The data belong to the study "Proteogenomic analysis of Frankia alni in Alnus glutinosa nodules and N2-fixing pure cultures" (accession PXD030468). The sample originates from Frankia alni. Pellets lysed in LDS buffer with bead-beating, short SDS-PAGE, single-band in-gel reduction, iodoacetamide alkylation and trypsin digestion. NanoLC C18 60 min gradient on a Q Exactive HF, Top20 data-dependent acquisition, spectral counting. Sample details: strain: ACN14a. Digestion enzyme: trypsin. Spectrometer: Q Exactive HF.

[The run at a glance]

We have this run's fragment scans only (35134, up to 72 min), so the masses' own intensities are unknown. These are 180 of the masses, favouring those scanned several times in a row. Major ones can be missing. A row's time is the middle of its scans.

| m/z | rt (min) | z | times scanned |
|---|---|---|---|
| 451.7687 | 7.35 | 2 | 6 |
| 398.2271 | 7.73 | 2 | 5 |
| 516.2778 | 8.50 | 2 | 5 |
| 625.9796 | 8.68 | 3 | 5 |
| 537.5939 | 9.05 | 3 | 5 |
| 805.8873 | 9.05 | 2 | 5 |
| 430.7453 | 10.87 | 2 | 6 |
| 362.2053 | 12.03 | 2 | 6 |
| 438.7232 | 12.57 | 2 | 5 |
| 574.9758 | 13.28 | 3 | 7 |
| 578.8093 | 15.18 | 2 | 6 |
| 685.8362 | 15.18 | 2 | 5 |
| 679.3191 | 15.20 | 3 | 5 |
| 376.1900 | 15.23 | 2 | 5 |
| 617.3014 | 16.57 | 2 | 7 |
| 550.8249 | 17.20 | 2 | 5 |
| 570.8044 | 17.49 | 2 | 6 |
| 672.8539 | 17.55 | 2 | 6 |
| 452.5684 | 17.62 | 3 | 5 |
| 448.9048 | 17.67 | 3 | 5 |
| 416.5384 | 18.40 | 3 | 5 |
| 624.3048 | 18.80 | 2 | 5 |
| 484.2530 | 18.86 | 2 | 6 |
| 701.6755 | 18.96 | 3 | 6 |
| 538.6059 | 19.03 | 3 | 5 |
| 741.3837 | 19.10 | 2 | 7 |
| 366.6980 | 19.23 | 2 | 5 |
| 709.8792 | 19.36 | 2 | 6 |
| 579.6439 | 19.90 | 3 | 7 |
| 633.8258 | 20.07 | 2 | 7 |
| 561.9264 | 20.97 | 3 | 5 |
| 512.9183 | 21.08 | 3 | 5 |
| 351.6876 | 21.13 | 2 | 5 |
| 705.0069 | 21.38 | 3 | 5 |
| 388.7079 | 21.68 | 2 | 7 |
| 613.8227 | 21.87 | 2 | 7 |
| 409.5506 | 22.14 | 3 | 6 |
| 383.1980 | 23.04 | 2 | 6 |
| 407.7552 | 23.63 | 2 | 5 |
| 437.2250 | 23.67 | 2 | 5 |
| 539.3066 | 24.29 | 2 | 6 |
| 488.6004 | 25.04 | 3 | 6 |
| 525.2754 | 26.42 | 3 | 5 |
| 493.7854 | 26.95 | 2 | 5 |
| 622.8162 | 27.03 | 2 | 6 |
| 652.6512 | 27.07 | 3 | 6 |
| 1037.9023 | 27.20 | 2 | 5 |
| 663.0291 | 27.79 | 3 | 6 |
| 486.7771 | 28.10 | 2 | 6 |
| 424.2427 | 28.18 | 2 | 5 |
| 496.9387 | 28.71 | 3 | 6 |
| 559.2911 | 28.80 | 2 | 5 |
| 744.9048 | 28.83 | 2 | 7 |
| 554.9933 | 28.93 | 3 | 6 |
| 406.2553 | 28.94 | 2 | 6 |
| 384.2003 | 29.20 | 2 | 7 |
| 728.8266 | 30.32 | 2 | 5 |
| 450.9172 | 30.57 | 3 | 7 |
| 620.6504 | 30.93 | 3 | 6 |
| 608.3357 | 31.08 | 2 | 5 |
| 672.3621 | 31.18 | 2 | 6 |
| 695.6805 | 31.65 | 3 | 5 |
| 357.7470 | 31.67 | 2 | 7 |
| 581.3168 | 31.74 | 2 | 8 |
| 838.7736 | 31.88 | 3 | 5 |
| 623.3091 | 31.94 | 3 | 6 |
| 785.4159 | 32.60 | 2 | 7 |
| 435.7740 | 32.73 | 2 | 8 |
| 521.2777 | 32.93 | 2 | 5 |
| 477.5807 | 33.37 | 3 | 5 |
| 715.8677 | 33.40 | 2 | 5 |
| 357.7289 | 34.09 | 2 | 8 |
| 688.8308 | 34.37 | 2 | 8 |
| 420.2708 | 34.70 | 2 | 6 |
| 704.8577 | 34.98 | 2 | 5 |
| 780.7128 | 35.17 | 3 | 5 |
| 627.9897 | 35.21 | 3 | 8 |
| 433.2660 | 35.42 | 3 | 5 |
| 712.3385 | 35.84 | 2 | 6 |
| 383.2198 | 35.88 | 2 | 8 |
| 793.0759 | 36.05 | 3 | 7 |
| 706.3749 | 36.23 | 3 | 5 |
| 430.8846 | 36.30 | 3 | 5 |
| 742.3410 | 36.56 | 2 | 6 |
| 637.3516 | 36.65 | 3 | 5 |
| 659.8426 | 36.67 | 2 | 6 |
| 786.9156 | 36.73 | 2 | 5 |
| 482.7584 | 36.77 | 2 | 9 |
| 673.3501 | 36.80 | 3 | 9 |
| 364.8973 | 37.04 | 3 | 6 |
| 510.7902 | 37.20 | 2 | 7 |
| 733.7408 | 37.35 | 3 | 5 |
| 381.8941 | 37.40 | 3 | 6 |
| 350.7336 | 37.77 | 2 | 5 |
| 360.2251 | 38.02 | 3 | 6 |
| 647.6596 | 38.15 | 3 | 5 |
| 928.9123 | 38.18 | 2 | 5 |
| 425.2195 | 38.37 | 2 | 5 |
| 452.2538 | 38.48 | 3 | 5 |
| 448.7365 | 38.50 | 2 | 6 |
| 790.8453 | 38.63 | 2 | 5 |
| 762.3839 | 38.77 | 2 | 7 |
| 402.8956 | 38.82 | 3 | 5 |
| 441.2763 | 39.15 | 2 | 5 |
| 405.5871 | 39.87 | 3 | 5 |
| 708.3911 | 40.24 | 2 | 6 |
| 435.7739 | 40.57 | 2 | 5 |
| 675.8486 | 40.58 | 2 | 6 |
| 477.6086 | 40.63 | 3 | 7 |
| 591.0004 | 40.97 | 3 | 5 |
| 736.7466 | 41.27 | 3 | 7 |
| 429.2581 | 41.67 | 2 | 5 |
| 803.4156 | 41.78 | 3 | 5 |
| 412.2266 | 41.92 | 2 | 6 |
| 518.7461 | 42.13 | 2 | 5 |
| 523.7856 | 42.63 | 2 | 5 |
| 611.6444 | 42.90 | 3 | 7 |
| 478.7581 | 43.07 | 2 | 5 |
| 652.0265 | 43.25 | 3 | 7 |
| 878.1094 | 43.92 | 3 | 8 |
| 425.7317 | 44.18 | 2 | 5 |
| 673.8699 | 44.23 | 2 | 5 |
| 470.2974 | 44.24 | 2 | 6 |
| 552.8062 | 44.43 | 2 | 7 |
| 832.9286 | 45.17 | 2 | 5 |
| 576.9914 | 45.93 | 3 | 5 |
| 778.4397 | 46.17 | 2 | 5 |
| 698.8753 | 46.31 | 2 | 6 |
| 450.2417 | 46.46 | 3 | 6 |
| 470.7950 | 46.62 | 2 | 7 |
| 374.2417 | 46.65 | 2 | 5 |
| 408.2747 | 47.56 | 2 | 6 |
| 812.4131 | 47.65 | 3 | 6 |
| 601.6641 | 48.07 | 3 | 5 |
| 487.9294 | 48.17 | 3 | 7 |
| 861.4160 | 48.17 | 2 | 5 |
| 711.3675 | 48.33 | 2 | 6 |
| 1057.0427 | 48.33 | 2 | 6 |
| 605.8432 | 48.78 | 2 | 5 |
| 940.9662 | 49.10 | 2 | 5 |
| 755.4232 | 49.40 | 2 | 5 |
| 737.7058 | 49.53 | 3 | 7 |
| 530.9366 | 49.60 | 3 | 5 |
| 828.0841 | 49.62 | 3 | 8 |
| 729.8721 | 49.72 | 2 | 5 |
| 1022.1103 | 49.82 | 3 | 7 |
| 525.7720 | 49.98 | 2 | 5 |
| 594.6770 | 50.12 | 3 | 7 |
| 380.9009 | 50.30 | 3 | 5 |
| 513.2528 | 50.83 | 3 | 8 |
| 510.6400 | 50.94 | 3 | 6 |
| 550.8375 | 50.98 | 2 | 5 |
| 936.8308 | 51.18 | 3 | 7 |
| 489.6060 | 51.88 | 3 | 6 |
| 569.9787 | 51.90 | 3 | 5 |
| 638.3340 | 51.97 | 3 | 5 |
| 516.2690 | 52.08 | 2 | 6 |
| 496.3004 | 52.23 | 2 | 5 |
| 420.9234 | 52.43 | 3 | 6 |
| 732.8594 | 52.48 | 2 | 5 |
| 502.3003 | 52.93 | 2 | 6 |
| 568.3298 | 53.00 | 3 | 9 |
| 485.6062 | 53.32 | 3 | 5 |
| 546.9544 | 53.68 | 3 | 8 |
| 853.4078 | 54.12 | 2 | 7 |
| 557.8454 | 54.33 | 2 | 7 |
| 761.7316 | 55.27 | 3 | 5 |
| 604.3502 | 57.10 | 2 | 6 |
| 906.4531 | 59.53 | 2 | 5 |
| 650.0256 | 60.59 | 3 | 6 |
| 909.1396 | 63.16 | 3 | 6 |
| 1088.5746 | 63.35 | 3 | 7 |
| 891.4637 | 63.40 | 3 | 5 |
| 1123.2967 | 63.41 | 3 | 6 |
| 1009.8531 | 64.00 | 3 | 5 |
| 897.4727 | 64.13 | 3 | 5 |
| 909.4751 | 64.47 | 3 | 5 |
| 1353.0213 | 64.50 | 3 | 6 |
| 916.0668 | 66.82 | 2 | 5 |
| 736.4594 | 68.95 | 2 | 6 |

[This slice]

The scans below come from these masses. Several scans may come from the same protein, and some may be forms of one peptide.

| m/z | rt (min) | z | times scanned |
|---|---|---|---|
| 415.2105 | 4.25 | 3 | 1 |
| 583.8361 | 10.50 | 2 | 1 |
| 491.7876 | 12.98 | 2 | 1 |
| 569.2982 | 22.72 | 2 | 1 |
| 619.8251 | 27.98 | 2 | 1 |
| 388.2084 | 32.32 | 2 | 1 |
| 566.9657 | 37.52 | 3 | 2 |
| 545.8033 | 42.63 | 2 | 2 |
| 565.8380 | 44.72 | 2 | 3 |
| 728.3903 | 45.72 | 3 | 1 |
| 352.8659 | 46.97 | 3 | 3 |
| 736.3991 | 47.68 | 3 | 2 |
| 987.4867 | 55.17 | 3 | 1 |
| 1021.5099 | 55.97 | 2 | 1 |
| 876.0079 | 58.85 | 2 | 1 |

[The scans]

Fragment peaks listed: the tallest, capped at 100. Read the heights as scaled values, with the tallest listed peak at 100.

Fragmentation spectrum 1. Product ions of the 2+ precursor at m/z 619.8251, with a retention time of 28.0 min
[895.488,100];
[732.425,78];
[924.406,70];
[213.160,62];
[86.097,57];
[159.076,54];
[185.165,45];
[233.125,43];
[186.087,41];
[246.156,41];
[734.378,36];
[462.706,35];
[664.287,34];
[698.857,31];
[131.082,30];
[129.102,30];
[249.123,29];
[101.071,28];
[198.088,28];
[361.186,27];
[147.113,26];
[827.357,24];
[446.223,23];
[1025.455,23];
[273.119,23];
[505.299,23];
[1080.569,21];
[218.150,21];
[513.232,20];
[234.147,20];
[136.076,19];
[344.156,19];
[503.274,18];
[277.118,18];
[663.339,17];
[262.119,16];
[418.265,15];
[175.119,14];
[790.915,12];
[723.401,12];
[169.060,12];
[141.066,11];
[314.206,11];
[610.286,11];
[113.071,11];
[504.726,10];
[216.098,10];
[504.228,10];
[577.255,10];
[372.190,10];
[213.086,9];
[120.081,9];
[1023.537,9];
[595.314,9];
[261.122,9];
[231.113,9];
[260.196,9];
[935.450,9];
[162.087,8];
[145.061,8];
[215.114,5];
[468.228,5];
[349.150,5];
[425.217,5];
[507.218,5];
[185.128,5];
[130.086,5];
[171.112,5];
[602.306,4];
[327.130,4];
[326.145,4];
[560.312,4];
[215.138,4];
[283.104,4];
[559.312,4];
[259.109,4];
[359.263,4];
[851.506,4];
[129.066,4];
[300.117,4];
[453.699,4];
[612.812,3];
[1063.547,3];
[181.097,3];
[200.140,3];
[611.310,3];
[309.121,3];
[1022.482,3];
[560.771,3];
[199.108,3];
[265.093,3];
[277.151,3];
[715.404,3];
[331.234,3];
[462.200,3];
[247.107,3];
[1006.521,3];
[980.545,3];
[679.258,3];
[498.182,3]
Peptide: ASGQYLNSSLAK
Estimated confidence: 99%
Lower-ranked matches: none close
Peak assignments: immonium L/I at 86.097, immonium Q at 101.071, y1-H2O at 129.102, y1-NH3 at 130.086, a2 at 131.082, immonium Y at 136.076, b2-H2O at 141.066, y1 at 147.113, b2 at 159.076, b3-H2O at 198.088, y2-H2O at 200.140, b3 at 216.098, y2 at 218.150, internal SGQ at 273.119, y3-NH3 at 314.206, b4-H2O at 326.145, b4-NH3 at 327.130, y3 at 331.234, b4 at 344.156, internal GQY at 349.150, y4 at 418.265, y9-H2O^2 at 503.274, y5 at 505.299, b5 at 507.218, prec-NH3^2 at 611.310, y7-NH3 at 715.404, y7 at 732.425, y8 at 895.488, y9-NH3 at 1006.521, y10-NH3 at 1063.547, y10 at 1080.569

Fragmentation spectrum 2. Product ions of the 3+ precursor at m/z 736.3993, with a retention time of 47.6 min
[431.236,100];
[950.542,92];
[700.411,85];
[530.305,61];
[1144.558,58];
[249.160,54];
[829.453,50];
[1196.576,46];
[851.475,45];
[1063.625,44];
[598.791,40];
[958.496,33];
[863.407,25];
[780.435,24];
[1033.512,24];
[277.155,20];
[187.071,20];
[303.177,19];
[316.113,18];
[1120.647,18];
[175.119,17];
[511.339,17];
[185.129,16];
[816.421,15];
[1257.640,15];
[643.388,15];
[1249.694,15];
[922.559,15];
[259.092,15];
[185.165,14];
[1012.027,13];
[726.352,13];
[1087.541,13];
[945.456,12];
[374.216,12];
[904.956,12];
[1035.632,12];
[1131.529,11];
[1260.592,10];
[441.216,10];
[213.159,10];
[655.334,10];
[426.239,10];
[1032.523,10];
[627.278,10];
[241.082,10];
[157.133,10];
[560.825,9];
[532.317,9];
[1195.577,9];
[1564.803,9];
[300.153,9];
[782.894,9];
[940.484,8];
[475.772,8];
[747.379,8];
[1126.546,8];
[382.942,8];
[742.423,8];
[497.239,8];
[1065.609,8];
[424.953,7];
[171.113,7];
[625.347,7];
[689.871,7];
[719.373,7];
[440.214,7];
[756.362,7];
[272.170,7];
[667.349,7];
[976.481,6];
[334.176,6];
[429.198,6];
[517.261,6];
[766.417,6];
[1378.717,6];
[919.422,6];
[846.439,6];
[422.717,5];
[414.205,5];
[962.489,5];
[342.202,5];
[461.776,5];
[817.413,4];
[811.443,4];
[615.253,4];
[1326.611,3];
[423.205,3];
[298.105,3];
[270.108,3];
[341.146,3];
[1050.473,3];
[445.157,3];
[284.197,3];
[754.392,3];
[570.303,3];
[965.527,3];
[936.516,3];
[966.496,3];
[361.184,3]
Peptide: LAVARPGDAVLGEEEGLVGAGAR
Estimated confidence: 99%
Lower-ranked matches: none close
Peak assignments: a2 at 157.133, internal AV at 171.113, y1 at 175.119, b2 at 185.129, internal VL-CO at 185.165, internal DA at 187.071, internal VL at 213.159, internal EE-H2O at 241.082, internal EE at 259.092, internal PGD at 270.108, b3 at 284.197, internal GEE-H2O at 298.105, internal LGE at 300.153, y3 at 303.177, internal GEE at 316.113, internal PGDA at 341.146, y4 at 374.216, y5-NH3 at 414.205, b9^2 at 426.239, internal LGEE at 429.198, y5 at 431.236, internal PGDAV at 440.214, internal GEEE at 445.157, b10^2 at 475.772, b5 at 511.339, y6 at 530.305, b11^2 at 532.317, b12^2 at 560.825, b13^2 at 625.347, y7 at 643.388, b14^2 at 689.871, y8 at 700.411, b15^2 at 754.392, b8 at 780.435, b16^2 at 782.894, y9-H2O at 811.443, y9 at 829.453, b9 at 851.475, y10-H2O at 940.484, b10 at 950.542, y10 at 958.496, y20^2 at 962.489, y21^2 at 1012.027, a11 at 1035.632, b11 at 1063.625, y11 at 1087.541, b12 at 1120.647, y12-H2O at 1126.546, y12 at 1144.558, b13 at 1249.694, y13 at 1257.640, b16 at 1564.803

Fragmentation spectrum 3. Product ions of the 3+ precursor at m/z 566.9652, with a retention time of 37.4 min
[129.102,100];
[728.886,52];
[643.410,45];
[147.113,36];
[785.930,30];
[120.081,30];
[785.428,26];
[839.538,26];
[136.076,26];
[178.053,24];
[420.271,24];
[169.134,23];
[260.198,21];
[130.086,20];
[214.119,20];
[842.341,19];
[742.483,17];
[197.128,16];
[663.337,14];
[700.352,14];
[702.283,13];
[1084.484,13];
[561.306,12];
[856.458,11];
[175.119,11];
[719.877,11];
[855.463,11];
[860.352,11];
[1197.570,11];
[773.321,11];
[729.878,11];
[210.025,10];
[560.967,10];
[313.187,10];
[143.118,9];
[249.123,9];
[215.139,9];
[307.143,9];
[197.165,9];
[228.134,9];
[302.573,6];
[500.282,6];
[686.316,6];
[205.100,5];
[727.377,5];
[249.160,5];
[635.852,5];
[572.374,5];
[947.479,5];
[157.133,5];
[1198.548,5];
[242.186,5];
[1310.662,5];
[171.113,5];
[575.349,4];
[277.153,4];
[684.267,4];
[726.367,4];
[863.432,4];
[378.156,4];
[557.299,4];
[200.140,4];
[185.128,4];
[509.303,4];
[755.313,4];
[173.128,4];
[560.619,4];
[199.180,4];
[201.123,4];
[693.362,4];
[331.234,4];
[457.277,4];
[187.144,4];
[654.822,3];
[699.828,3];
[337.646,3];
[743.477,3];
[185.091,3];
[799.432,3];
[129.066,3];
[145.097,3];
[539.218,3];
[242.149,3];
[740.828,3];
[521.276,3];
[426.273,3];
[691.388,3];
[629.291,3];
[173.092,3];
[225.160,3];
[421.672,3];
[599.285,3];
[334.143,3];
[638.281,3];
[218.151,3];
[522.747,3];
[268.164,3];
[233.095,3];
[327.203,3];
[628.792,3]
Peptide: TAGHGDYASPVALQLAK
Estimated confidence: 99%
Lower-ranked matches: none close
Peak assignments: y1-H2O at 129.102, y1-NH3 at 130.086, immonium Y at 136.076, a2 at 145.097, y1 at 147.113, b2 at 173.092, y2-H2O at 200.140, y2-NH3 at 201.123, y2 at 218.151, internal PVA at 268.164, internal ALQ at 313.187, y3 at 331.234, b8-H2O^2 at 378.156, y8^2 at 420.271, b9-H2O^2 at 421.672, internal ALQL at 426.273, b6 at 539.218, prec-H2O^3 at 560.967, prec-H2O^3+i at 561.306, y5 at 572.374, y6 at 643.410, b7-H2O at 684.267, b7 at 702.283, y7 at 742.483, b8-H2O at 755.313, b8 at 773.321, y8 at 839.538, b9-H2O at 842.341, b9 at 860.352

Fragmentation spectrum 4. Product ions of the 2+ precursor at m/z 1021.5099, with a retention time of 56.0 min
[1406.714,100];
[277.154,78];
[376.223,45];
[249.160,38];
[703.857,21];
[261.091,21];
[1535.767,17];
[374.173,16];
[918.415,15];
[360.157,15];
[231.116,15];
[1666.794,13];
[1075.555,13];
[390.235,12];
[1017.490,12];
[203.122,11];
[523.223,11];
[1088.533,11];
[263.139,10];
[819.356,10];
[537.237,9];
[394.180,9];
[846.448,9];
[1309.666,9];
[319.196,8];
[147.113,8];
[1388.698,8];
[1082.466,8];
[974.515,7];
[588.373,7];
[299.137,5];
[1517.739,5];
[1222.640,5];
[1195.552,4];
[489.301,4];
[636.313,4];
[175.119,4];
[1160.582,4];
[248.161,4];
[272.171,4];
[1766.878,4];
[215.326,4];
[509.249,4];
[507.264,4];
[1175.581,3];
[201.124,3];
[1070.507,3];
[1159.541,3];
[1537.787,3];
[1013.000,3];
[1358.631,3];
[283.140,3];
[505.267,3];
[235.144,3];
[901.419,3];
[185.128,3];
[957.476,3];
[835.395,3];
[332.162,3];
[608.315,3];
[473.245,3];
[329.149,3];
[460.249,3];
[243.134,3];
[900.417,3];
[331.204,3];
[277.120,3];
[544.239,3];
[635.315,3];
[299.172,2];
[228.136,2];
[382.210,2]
Peptide: IYVMEPSFTQEEVVAATK
Estimated confidence: 99%
Lower-ranked matches: none close
Peak assignments: y1 at 147.113, internal VM-CO at 203.122, internal VM at 231.116, internal YV-CO at 235.144, y2 at 248.161, a2 at 249.160, internal ME at 261.091, internal YV at 263.139, b2 at 277.154, y3 at 319.196, internal PSF at 332.162, internal VME at 360.157, b3 at 376.223, y4 at 390.235, internal YVM at 394.180, y5 at 489.301, b4 at 507.264, internal YVME at 523.223, y6 at 588.373, a5 at 608.315, b5 at 636.313, y13^2 at 703.857, y8 at 846.448, y9-NH3 at 957.476, y9 at 974.515, prec-NH3^2 at 1013.000, y10 at 1075.555, y11 at 1222.640, y12 at 1309.666, y13-H2O at 1388.698, y13 at 1406.714, y14-H2O at 1517.739, y14 at 1535.767, y15 at 1666.794

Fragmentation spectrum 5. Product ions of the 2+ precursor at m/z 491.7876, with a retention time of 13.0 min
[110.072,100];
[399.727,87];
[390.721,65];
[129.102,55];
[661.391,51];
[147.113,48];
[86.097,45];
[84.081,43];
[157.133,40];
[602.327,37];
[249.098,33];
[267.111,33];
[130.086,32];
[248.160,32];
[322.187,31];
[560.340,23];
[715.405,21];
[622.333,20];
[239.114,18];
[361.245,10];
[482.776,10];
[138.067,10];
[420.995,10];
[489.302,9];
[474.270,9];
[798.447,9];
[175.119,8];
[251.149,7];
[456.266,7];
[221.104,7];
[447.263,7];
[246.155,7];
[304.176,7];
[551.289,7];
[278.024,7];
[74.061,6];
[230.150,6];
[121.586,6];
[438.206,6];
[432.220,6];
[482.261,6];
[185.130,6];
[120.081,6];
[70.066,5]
Peptide: ALHTAGALTK
Estimated confidence: 99%
Lower-ranked matches: none close
Peak assignments: immonium T at 74.061, immonium K-NH3 at 84.081, immonium L/I at 86.097, immonium H at 110.072, y1-H2O at 129.102, y1-NH3 at 130.086, y1 at 147.113, a2 at 157.133, b2 at 185.130, internal HT-H2O at 221.104, y2-H2O at 230.150, internal HT at 239.114, y2 at 248.160, internal LH at 251.149, b3-H2O at 304.176, b3 at 322.187, y3 at 361.245, y8-H2O^2 at 390.721, y8^2 at 399.727, y9-H2O^2 at 447.263, y9^2 at 456.266, prec-H2O^2 at 482.776, y5 at 489.302, b6 at 551.289, y6 at 560.340, b7 at 622.333, y7 at 661.391, y8 at 798.447

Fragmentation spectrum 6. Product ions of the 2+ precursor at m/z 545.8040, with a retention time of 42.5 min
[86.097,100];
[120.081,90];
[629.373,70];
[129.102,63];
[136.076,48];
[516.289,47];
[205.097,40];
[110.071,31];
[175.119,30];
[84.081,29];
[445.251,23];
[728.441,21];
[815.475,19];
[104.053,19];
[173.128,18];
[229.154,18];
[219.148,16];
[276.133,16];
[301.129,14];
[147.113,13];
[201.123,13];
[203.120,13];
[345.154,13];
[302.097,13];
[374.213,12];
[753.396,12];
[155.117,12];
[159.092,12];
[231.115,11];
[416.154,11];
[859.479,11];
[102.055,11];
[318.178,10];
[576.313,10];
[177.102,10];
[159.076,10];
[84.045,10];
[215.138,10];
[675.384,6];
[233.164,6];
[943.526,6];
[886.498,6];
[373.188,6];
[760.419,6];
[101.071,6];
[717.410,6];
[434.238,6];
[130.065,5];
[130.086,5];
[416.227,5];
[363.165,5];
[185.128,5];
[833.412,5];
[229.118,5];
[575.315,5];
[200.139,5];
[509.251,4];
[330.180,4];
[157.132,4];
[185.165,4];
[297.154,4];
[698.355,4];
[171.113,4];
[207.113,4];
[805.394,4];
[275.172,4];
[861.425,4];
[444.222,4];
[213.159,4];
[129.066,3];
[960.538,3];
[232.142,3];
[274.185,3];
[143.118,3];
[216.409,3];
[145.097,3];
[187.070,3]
Peptide: FGASVLAAAAGR
Estimated confidence: 99%
Lower-ranked matches: none close
Peak assignments: immonium L/I at 86.097, internal GA-CO at 101.071, immonium F at 120.081, internal GA at 129.066, internal LA-CO at 157.132, internal AS at 159.076, y1 at 175.119, a2 at 177.102, internal LA at 185.128, internal VL-CO at 185.165, b2 at 205.097, internal VL at 213.159, y2 at 232.142, b3 at 276.133, b4-H2O at 345.154, b4 at 363.165, y4 at 374.213, b5-H2O at 444.222, y5 at 445.251, y6 at 516.289, b6 at 575.315, y7 at 629.373, y8 at 728.441, y9 at 815.475, b10 at 859.479, y10 at 886.498, y11 at 943.526

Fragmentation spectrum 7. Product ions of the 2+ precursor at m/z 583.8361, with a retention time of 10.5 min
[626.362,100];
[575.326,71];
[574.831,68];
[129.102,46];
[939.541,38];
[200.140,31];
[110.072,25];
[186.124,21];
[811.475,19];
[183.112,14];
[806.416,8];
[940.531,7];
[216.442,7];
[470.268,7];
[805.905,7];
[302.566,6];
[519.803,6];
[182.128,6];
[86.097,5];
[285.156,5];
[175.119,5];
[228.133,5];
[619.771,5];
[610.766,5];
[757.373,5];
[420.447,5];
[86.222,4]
Peptide: QVGAGKPGPVTR
Estimated confidence: 99%
Lower-ranked matches: none close
Peak assignments: y1 at 175.119, internal GK at 186.124, a2 at 200.140, b2 at 228.133, b3 at 285.156, y10^2 at 470.268, y11^2 at 519.803, prec-H2O^2 at 574.831, prec-NH3^2 at 575.326, y6 at 626.362, y8 at 811.475, y10 at 939.541

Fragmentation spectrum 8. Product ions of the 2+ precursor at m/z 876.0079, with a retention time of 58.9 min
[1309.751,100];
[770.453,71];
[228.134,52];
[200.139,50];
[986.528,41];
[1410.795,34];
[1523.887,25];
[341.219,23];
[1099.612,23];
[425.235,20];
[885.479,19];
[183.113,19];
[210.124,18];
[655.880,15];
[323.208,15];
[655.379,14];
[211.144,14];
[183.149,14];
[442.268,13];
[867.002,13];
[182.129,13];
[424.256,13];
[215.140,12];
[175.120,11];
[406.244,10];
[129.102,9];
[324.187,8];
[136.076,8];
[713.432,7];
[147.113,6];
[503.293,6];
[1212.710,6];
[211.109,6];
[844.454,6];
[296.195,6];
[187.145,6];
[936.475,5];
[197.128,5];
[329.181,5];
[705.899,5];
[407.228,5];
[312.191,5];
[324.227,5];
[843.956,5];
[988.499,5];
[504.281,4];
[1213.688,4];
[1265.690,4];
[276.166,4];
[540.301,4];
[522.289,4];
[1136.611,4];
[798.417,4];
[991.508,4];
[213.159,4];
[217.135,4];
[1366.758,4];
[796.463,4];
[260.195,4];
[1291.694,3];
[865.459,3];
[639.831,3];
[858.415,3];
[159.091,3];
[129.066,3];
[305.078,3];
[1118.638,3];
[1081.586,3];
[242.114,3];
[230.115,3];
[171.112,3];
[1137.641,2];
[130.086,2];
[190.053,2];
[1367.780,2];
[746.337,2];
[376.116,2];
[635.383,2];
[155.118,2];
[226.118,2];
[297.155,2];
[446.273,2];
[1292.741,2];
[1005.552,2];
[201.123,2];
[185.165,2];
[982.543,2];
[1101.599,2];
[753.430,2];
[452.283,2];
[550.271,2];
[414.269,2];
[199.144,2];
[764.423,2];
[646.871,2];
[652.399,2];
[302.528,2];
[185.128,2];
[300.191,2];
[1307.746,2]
Peptide: QVITPLLTDGPLGGITR
Estimated confidence: 99%
Lower-ranked matches: none close
Peak assignments: internal LG at 171.112, y1 at 175.120, internal PL-CO at 183.149, internal VI-CO at 185.165, internal IT-CO at 187.145, internal IT-H2O at 197.128, a2 at 200.139, b2-H2O at 210.124, b2-NH3 at 211.109, internal PL at 211.144, internal VI at 213.159, internal IT at 215.140, b2 at 228.134, y2 at 276.166, internal ITP at 312.191, b3-H2O at 323.208, internal PLL at 324.227, internal GGIT at 329.181, b3 at 341.219, a4 at 414.269, b4-H2O at 424.256, b4 at 442.268, y4 at 446.273, y5 at 503.293, b5-NH3 at 522.289, internal PLLTD at 540.301, b6-NH3 at 635.383, y13-NH3^2 at 646.871, b6 at 652.399, y13^2 at 655.379, y13^2+i at 655.880, y14^2 at 705.899, y7 at 713.432, y8-NH3 at 753.430, y8 at 770.453, prec-H2O^2 at 867.002, y9 at 885.479, y10 at 986.528, y11 at 1099.612, y13 at 1309.751, y14 at 1410.795, y15 at 1523.887

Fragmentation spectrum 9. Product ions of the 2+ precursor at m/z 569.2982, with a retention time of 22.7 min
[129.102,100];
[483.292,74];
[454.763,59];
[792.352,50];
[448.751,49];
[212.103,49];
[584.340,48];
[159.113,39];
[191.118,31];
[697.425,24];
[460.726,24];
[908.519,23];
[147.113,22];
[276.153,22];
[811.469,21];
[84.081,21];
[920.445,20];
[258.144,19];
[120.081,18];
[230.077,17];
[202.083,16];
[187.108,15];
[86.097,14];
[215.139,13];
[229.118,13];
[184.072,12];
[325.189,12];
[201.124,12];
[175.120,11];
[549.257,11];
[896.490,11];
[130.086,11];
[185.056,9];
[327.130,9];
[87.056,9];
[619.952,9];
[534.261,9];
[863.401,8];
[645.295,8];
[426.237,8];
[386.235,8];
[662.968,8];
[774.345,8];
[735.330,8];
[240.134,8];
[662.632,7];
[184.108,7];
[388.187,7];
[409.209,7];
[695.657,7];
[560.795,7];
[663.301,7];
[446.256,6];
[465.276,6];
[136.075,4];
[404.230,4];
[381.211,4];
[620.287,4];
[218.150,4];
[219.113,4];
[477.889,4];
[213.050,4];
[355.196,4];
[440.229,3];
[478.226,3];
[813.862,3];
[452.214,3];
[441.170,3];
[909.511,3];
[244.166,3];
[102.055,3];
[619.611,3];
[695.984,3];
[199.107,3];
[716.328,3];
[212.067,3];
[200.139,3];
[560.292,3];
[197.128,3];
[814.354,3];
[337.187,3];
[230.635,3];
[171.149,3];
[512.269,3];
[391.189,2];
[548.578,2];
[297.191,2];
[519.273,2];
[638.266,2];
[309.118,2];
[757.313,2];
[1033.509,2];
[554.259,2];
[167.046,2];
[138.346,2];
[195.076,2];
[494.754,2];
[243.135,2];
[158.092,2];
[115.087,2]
Peptide: NDPNITPPAAK
Estimated confidence: 99%
Lower-ranked matches: none close
Peak assignments: immonium K-NH3 at 84.081, immonium L/I at 86.097, a1 at 87.056, y1-H2O at 129.102, y1-NH3 at 130.086, y1 at 147.113, y2-H2O at 200.139, y2-NH3 at 201.124, a2 at 202.083, b2-H2O at 212.067, b2-NH3 at 213.050, y2 at 218.150, b2 at 230.077, internal PAA at 240.134, b3-H2O at 309.118, internal PNI at 325.189, b3 at 327.130, internal PPAA at 337.187, y4 at 386.235, internal PNIT at 426.237, b4 at 441.170, y9^2 at 454.763, y5 at 483.292, b5 at 554.259, prec-H2O^2 at 560.292, y6 at 584.340, y7 at 697.425, b7-NH3 at 735.330, y8 at 811.469, y9 at 908.519, b9 at 920.445

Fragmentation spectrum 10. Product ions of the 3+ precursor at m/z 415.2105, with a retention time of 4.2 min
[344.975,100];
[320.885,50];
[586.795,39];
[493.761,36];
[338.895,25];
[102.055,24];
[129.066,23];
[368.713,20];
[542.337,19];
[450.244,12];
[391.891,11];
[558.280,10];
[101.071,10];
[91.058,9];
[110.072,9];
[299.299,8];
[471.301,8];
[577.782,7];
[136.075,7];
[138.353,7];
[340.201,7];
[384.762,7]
Peptide: AGESYGHAAKPR
Estimated confidence: 99%
Lower-ranked matches: none close
Peak assignments: a2 at 101.071, immonium E at 102.055, immonium H at 110.072, b2 at 129.066, immonium Y at 136.075, y6^2 at 340.201, y7^2 at 368.713, y8^2 at 450.244, y4 at 471.301, y9^2 at 493.761, y5 at 542.337, y10^2 at 558.280, y11-H2O^2 at 577.782, y11^2 at 586.795

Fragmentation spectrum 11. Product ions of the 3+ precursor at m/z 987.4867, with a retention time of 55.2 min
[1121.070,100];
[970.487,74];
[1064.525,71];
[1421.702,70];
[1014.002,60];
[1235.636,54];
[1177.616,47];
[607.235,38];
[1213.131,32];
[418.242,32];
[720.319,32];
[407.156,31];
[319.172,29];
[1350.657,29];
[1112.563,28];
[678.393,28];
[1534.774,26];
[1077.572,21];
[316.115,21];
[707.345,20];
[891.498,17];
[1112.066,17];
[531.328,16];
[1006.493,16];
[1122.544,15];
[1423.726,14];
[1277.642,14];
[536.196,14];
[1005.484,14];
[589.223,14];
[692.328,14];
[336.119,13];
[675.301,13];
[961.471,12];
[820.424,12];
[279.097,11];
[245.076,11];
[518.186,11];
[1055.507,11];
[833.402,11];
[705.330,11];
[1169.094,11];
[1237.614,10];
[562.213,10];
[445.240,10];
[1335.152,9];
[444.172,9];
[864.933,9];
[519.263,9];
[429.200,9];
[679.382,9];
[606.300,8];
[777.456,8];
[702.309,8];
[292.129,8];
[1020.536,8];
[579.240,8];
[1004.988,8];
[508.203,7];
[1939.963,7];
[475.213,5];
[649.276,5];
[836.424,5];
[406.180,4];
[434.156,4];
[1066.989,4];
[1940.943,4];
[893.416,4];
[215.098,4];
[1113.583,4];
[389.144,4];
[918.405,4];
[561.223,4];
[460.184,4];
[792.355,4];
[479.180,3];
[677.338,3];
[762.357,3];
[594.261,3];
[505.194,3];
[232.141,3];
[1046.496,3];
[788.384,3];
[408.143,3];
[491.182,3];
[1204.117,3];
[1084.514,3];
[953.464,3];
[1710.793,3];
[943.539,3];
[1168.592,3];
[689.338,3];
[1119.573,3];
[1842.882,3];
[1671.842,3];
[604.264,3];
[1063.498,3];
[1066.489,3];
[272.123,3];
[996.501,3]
Peptide: AGYDEAILTSPNGHIADGTGENVFIVSGR
Estimated confidence: 99%
Lower-ranked matches: none close
Peak assignments: y2 at 232.141, internal DE at 245.076, internal YD at 279.097, b3 at 292.129, internal DEA at 316.115, y3 at 319.172, internal GYD at 336.119, b4-H2O at 389.144, internal PNGH at 406.180, b4 at 407.156, internal YDE at 408.143, y4 at 418.242, internal DEAI at 429.200, internal YDEA at 479.180, a5 at 508.203, b5-H2O at 518.186, internal PNGHI at 519.263, y5 at 531.328, b5 at 536.196, a6 at 579.240, b6-H2O at 589.223, b6 at 607.235, y6 at 678.393, a7 at 692.328, b7-H2O at 702.309, b14-NH3^2 at 705.330, b7 at 720.319, y7 at 777.456, b8 at 833.402, y16^2 at 836.424, y17^2 at 864.933, y8 at 891.498, y19-H2O^2 at 961.471, y19^2 at 970.487, y20-H2O^2 at 1004.988, y20-NH3^2 at 1005.484, y20^2 at 1014.002, y9 at 1020.536, y21-H2O^2 at 1055.507, y21^2 at 1064.525, y10 at 1077.572, y22-H2O^2 at 1112.066, y22-NH3^2 at 1112.563, y22^2 at 1121.070, y23-H2O^2 at 1168.592, y23-NH3^2 at 1169.094, y23^2 at 1177.616, y24-H2O^2 at 1204.117, y24^2 at 1213.131, y12 at 1235.636, y25^2 at 1277.642, y26^2 at 1335.152, y13 at 1350.657, y14 at 1421.702, y15 at 1534.774, y16 at 1671.842, y18 at 1842.882, y19 at 1939.963

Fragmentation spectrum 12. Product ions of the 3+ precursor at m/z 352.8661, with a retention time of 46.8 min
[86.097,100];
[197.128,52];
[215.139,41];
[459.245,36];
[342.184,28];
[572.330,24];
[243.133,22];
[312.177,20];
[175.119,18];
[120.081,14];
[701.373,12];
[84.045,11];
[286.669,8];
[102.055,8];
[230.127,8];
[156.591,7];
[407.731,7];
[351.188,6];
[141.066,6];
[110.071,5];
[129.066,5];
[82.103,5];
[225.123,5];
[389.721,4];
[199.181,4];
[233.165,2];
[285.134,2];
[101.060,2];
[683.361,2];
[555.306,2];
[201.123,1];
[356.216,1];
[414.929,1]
Peptide: ELLEIFHR
Estimated confidence: 99%
Lower-ranked matches: none close
Peak assignments: immonium E-H2O at 84.045, immonium L/I at 86.097, a1 at 102.055, immonium H at 110.071, immonium F at 120.081, y2^2 at 156.591, y1 at 175.119, a2 at 215.139, b2-H2O at 225.123, y3^2 at 230.127, b2 at 243.133, internal FH at 285.134, y4^2 at 286.669, y2 at 312.177, y5-H2O^2 at 342.184, y5^2 at 351.188, b3 at 356.216, y6^2 at 407.731, y3 at 459.245, y4-NH3 at 555.306, y4 at 572.330, y5-H2O at 683.361, y5 at 701.373

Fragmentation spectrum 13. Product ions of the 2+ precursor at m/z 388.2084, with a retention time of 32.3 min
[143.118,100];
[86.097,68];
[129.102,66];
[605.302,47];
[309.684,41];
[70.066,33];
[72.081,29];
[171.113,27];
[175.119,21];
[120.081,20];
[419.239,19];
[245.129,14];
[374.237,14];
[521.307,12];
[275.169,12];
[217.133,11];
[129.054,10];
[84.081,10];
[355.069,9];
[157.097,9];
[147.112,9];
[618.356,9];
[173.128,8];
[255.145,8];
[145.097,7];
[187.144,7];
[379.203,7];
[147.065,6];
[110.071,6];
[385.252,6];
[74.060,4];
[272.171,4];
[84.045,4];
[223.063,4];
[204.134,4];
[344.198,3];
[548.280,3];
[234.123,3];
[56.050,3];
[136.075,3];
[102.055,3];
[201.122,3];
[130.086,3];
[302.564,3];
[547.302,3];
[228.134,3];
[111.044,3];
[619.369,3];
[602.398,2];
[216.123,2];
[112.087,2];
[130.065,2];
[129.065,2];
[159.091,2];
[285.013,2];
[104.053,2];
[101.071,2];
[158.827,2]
Peptide: GLGEFPR
Estimated confidence: 90%
Lower-ranked matches: none close
Peak assignments: immonium P at 70.066, immonium E-H2O at 84.045, immonium L/I at 86.097, immonium E at 102.055, immonium R-NH3 at 112.087, immonium F at 120.081, a2 at 143.118, b2 at 171.113, y1 at 175.119, internal FP-CO at 217.133, b3 at 228.134, internal FP at 245.129, y2-NH3 at 255.145, y2 at 272.171, prec-H2O^2 at 379.203, y3 at 419.239, y4 at 548.280, y5 at 605.302

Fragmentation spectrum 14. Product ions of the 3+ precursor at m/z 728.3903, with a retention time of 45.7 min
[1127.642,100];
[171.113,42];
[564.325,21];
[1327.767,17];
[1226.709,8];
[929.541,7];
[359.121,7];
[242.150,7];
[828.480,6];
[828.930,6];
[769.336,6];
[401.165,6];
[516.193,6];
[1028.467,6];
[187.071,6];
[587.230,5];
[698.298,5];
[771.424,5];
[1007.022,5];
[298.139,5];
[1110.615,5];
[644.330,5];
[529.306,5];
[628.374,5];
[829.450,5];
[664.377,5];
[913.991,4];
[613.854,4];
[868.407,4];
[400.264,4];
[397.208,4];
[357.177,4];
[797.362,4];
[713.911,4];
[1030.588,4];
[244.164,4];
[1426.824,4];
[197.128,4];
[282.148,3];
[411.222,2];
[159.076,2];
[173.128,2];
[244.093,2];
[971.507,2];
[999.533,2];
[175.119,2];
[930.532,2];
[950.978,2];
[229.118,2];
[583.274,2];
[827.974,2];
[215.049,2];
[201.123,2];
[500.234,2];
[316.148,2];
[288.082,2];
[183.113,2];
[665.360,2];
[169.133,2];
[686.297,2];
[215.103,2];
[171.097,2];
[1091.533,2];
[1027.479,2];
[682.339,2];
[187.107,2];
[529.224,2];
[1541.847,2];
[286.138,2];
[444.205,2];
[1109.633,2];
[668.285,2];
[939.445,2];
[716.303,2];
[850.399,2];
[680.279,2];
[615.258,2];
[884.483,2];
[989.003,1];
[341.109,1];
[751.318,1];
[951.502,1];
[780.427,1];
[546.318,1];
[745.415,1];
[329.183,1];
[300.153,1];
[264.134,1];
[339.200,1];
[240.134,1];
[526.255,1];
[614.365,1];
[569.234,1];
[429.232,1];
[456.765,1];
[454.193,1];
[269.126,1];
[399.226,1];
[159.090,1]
Peptide: AVADGDLDVTVPTTVTVERPK
Estimated confidence: 99%
Lower-ranked matches: none close
Peak assignments: internal AD-CO at 159.076, internal VP-CO at 169.133, b2 at 171.113, internal VT-CO at 173.128, internal VT-H2O at 183.113, internal AD at 187.071, internal DV-CO at 187.107, internal VP at 197.128, internal VT at 201.123, internal DV at 215.103, internal DL at 229.118, b3 at 242.150, internal ADG at 244.093, y2 at 244.164, internal VAD at 286.138, internal DGD at 288.082, internal DVT-H2O at 298.139, internal PTT at 300.153, internal DVT at 316.148, a4 at 329.183, b4 at 357.177, internal ADGD at 359.121, y3 at 400.264, internal DGDL at 401.165, internal LDVT at 429.232, y8-NH3^2 at 456.765, b6 at 529.224, y4 at 529.306, y10^2 at 564.325, y11^2 at 613.854, y5 at 628.374, y12^2 at 664.377, y13^2 at 713.911, y14^2 at 771.424, y15^2 at 827.974, y7 at 828.480, y17^2 at 913.991, y8 at 929.541, b10-H2O at 939.445, y18^2 at 971.507, y19^2 at 1007.022, y9 at 1030.588, y10-H2O at 1109.633, y10-NH3 at 1110.615, y10 at 1127.642, y11 at 1226.709, y12 at 1327.767, y13 at 1426.824, y14 at 1541.847

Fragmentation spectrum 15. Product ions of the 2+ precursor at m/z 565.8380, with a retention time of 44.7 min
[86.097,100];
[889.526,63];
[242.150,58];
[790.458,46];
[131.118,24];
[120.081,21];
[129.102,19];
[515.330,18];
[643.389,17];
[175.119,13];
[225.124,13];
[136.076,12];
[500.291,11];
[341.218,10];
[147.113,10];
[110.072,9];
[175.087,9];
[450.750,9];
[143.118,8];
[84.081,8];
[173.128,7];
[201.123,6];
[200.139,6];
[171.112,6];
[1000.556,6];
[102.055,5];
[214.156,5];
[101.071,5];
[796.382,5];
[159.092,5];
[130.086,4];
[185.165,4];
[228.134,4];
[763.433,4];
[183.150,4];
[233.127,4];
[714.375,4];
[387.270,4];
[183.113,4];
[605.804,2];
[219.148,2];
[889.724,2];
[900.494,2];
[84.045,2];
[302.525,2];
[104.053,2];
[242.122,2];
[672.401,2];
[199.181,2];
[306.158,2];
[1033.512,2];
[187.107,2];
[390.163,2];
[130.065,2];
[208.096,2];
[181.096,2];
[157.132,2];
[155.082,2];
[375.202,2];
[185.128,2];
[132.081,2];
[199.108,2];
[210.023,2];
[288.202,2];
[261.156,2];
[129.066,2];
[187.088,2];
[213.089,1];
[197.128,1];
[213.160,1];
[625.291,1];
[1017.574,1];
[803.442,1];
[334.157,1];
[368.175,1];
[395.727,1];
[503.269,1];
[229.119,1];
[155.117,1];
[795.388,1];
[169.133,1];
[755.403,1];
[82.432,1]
Peptide: IQVFQGAVIR
Estimated confidence: 99%
Lower-ranked matches: none close
Peak assignments: immonium Q-NH3 at 84.045, immonium L/I at 86.097, immonium Q at 101.071, immonium F at 120.081, internal GA at 129.066, internal AV-CO at 143.118, internal AV at 171.112, y1 at 175.119, internal VI-CO at 185.165, internal QV-CO at 200.139, internal VI at 213.160, a2 at 214.156, b2-NH3 at 225.124, internal QV at 228.134, b2 at 242.150, y2 at 288.202, b3 at 341.218, internal QVF at 375.202, y3 at 387.270, y7^2 at 395.727, y5 at 515.330, y6 at 643.389, y7 at 790.458, y8 at 889.526, y9-NH3 at 1000.556, y9 at 1017.574

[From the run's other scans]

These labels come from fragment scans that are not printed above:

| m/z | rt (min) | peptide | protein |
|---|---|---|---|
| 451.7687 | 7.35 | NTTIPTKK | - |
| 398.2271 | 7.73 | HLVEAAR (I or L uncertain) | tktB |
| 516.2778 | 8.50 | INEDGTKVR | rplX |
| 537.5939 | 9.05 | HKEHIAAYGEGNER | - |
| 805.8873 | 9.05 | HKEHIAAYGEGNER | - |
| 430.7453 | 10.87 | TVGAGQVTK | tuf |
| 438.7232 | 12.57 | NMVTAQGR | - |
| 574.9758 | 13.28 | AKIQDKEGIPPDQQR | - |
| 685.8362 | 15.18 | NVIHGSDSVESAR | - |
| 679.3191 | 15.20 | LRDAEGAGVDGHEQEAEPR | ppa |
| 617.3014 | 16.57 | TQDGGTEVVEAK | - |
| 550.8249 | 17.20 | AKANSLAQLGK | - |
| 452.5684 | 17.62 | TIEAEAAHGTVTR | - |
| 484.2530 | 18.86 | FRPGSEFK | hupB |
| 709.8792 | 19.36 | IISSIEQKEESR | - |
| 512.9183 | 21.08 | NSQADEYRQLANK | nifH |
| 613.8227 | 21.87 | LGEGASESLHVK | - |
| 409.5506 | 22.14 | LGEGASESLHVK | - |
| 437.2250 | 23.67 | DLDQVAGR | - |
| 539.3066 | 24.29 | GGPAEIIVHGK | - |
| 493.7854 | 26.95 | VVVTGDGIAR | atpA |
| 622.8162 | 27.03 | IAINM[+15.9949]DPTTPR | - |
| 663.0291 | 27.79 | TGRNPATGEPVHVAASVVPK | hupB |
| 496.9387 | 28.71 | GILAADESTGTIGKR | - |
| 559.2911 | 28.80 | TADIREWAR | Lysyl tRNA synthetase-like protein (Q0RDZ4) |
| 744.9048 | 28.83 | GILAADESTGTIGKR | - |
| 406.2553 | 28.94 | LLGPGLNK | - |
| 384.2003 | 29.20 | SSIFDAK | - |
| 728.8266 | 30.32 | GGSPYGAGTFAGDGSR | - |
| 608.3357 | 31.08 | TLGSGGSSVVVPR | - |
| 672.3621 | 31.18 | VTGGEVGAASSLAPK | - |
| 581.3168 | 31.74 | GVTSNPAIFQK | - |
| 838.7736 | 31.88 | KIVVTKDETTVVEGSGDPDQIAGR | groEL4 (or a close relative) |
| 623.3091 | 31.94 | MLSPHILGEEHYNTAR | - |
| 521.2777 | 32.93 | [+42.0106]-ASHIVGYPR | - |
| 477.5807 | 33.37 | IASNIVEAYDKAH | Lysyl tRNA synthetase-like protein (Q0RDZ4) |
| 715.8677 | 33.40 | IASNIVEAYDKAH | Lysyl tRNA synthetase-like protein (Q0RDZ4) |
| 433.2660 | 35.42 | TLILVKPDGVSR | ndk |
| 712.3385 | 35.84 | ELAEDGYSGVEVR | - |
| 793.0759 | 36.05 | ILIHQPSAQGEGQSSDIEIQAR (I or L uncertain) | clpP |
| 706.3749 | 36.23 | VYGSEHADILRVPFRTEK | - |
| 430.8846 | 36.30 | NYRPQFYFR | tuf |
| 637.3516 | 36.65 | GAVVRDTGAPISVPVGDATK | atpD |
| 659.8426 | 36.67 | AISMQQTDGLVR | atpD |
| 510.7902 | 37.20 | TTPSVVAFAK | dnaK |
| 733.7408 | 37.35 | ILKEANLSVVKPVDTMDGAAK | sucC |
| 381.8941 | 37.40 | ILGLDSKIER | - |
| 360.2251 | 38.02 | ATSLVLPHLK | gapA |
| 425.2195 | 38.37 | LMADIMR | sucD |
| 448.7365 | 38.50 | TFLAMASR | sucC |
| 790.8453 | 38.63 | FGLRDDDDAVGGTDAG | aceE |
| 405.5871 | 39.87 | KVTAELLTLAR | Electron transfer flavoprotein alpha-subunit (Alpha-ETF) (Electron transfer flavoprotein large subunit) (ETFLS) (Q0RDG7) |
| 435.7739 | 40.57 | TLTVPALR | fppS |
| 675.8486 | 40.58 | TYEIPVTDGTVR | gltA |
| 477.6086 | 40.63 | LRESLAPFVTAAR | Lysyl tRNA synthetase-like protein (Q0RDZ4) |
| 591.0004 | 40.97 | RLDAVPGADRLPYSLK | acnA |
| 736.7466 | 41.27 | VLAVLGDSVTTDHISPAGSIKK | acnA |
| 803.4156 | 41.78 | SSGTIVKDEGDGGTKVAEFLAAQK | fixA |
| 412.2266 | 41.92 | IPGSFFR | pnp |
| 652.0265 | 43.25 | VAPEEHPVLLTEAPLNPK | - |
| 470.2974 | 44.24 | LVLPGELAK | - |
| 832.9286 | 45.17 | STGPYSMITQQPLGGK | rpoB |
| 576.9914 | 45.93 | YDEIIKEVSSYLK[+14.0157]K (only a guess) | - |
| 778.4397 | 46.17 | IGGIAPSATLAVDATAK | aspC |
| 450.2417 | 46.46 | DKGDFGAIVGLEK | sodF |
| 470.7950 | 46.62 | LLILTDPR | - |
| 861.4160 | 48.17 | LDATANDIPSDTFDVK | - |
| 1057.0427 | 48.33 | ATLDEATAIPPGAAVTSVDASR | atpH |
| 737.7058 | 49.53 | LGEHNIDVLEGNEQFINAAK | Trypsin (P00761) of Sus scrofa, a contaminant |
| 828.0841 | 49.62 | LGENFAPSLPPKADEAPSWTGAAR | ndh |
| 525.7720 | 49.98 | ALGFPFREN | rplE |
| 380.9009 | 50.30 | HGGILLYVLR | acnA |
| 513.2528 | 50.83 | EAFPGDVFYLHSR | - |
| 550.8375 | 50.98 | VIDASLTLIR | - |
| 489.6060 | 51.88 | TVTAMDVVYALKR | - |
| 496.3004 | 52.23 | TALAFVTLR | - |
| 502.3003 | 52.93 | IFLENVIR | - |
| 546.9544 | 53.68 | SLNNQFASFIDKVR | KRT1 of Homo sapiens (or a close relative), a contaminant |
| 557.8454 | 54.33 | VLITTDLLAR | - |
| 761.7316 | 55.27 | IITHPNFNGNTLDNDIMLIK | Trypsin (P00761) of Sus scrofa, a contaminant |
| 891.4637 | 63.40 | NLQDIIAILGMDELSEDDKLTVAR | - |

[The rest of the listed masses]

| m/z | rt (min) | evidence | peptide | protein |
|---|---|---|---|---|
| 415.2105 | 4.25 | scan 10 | AGESYGHAAKPR | argS |
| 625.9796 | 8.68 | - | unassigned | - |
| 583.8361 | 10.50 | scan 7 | QVGAGKPGPVTR | ilvE |
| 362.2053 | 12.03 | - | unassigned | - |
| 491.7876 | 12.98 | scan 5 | ALHTAGALTK | argS |
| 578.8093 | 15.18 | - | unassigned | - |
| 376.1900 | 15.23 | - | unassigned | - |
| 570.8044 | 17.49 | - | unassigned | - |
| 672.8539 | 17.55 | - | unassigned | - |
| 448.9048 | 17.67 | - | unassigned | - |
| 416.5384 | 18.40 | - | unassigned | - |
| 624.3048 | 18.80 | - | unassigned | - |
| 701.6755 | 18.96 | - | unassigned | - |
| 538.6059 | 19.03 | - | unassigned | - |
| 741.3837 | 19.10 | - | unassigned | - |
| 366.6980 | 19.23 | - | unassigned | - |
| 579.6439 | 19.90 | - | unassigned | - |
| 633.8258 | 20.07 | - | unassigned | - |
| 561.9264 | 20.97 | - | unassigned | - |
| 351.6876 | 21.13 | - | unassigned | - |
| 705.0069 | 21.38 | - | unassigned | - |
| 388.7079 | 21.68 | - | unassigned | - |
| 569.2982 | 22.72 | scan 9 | NDPNITPPAAK | ilvE |
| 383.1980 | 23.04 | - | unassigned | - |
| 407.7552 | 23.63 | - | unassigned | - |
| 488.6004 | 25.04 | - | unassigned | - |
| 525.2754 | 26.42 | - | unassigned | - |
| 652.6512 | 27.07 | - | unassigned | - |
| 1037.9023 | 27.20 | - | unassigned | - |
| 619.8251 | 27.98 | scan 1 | ASGQYLNSSLAK | ilvE |
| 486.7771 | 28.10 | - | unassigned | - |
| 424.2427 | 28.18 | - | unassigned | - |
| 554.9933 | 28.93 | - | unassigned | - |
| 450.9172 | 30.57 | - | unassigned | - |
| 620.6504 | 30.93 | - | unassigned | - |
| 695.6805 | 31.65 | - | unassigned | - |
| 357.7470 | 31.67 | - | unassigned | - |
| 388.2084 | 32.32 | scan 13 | GLGEFPR | argS |
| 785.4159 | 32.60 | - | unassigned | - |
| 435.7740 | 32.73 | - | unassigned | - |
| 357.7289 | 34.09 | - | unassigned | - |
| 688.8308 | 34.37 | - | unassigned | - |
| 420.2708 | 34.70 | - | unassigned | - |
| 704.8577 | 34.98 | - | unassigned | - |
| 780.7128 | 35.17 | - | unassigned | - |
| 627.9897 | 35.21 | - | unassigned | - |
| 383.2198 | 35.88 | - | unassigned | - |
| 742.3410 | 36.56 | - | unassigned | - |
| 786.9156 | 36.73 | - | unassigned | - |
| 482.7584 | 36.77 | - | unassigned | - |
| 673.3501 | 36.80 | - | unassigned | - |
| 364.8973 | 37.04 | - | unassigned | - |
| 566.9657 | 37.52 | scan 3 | TAGHGDYASPVALQLAK | argS |
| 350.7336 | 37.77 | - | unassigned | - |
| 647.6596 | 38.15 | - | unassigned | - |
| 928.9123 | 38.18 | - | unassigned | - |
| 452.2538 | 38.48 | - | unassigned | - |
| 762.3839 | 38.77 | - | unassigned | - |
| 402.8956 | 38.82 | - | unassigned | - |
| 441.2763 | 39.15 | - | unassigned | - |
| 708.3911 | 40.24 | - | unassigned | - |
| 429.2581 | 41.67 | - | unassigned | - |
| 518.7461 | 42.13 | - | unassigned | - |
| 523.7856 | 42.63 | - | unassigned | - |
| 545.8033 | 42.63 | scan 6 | FGASVLAAAAGR | argS |
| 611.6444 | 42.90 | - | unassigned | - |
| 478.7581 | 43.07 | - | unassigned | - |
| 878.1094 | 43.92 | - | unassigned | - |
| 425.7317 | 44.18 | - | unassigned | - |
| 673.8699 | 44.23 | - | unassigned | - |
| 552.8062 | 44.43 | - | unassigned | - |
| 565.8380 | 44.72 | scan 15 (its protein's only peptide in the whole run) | IQVFQGAVIR | rplS (rests on one peptide) |
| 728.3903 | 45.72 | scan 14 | AVADGDLDVTVPTTVTVERPK | argS |
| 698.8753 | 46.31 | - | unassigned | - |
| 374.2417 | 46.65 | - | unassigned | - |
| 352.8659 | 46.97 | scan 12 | ELLEIFHR | ilvE |
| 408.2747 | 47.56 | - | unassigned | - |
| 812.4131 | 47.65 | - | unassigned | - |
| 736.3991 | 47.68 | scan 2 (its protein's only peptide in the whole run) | LAVARPGDAVLGEEEGLVGAGAR | Histidinol-phosphatase (Q0RD32) (rests on one peptide) |
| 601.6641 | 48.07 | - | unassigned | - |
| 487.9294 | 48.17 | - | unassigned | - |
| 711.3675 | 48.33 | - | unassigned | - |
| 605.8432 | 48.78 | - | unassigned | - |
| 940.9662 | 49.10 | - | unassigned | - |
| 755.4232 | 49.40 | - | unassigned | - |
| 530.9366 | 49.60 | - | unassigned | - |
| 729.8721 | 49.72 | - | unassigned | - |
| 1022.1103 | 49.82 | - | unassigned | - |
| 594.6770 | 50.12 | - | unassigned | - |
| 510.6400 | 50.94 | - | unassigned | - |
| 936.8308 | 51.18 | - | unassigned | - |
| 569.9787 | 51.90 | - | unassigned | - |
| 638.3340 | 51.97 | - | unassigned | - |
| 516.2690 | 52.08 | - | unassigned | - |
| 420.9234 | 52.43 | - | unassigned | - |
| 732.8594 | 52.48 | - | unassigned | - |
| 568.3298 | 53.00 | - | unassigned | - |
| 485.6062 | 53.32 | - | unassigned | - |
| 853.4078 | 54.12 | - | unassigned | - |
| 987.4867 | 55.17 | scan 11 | AGYDEAILTSPNGHIADGTGENVFIVSGR | ilvE |
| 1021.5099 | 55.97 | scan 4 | IYVMEPSFTQEEVVAATK | ilvE |
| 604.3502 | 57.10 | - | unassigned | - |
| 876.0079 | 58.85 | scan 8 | QVITPLLTDGPLGGITR | ilvE |
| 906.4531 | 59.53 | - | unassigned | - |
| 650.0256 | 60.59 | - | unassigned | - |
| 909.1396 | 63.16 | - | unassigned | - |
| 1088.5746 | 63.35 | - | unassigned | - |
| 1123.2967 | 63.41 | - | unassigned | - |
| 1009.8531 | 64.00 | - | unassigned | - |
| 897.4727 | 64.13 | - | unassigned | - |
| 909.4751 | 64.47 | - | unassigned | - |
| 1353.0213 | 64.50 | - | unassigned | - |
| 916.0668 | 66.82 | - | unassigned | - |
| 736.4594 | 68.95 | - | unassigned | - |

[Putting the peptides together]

- Scans 1, 4, 7, 8, 9, 11 and 12: 7 peptides of Branched-chain-amino-acid aminotransferase (ilvE, Q0RDJ5). These scans cover residues 57-74, 139-161, 167-212 and 261-280 of its 298 residues.
- Scans 3, 5, 6, 10, 13 and 14: 6 peptides of Arginine--tRNA ligase (argS, Q0RD93). These scans cover residues 17-54, 107-118, 176-187, 256-265 and 471-477 of its 552 residues.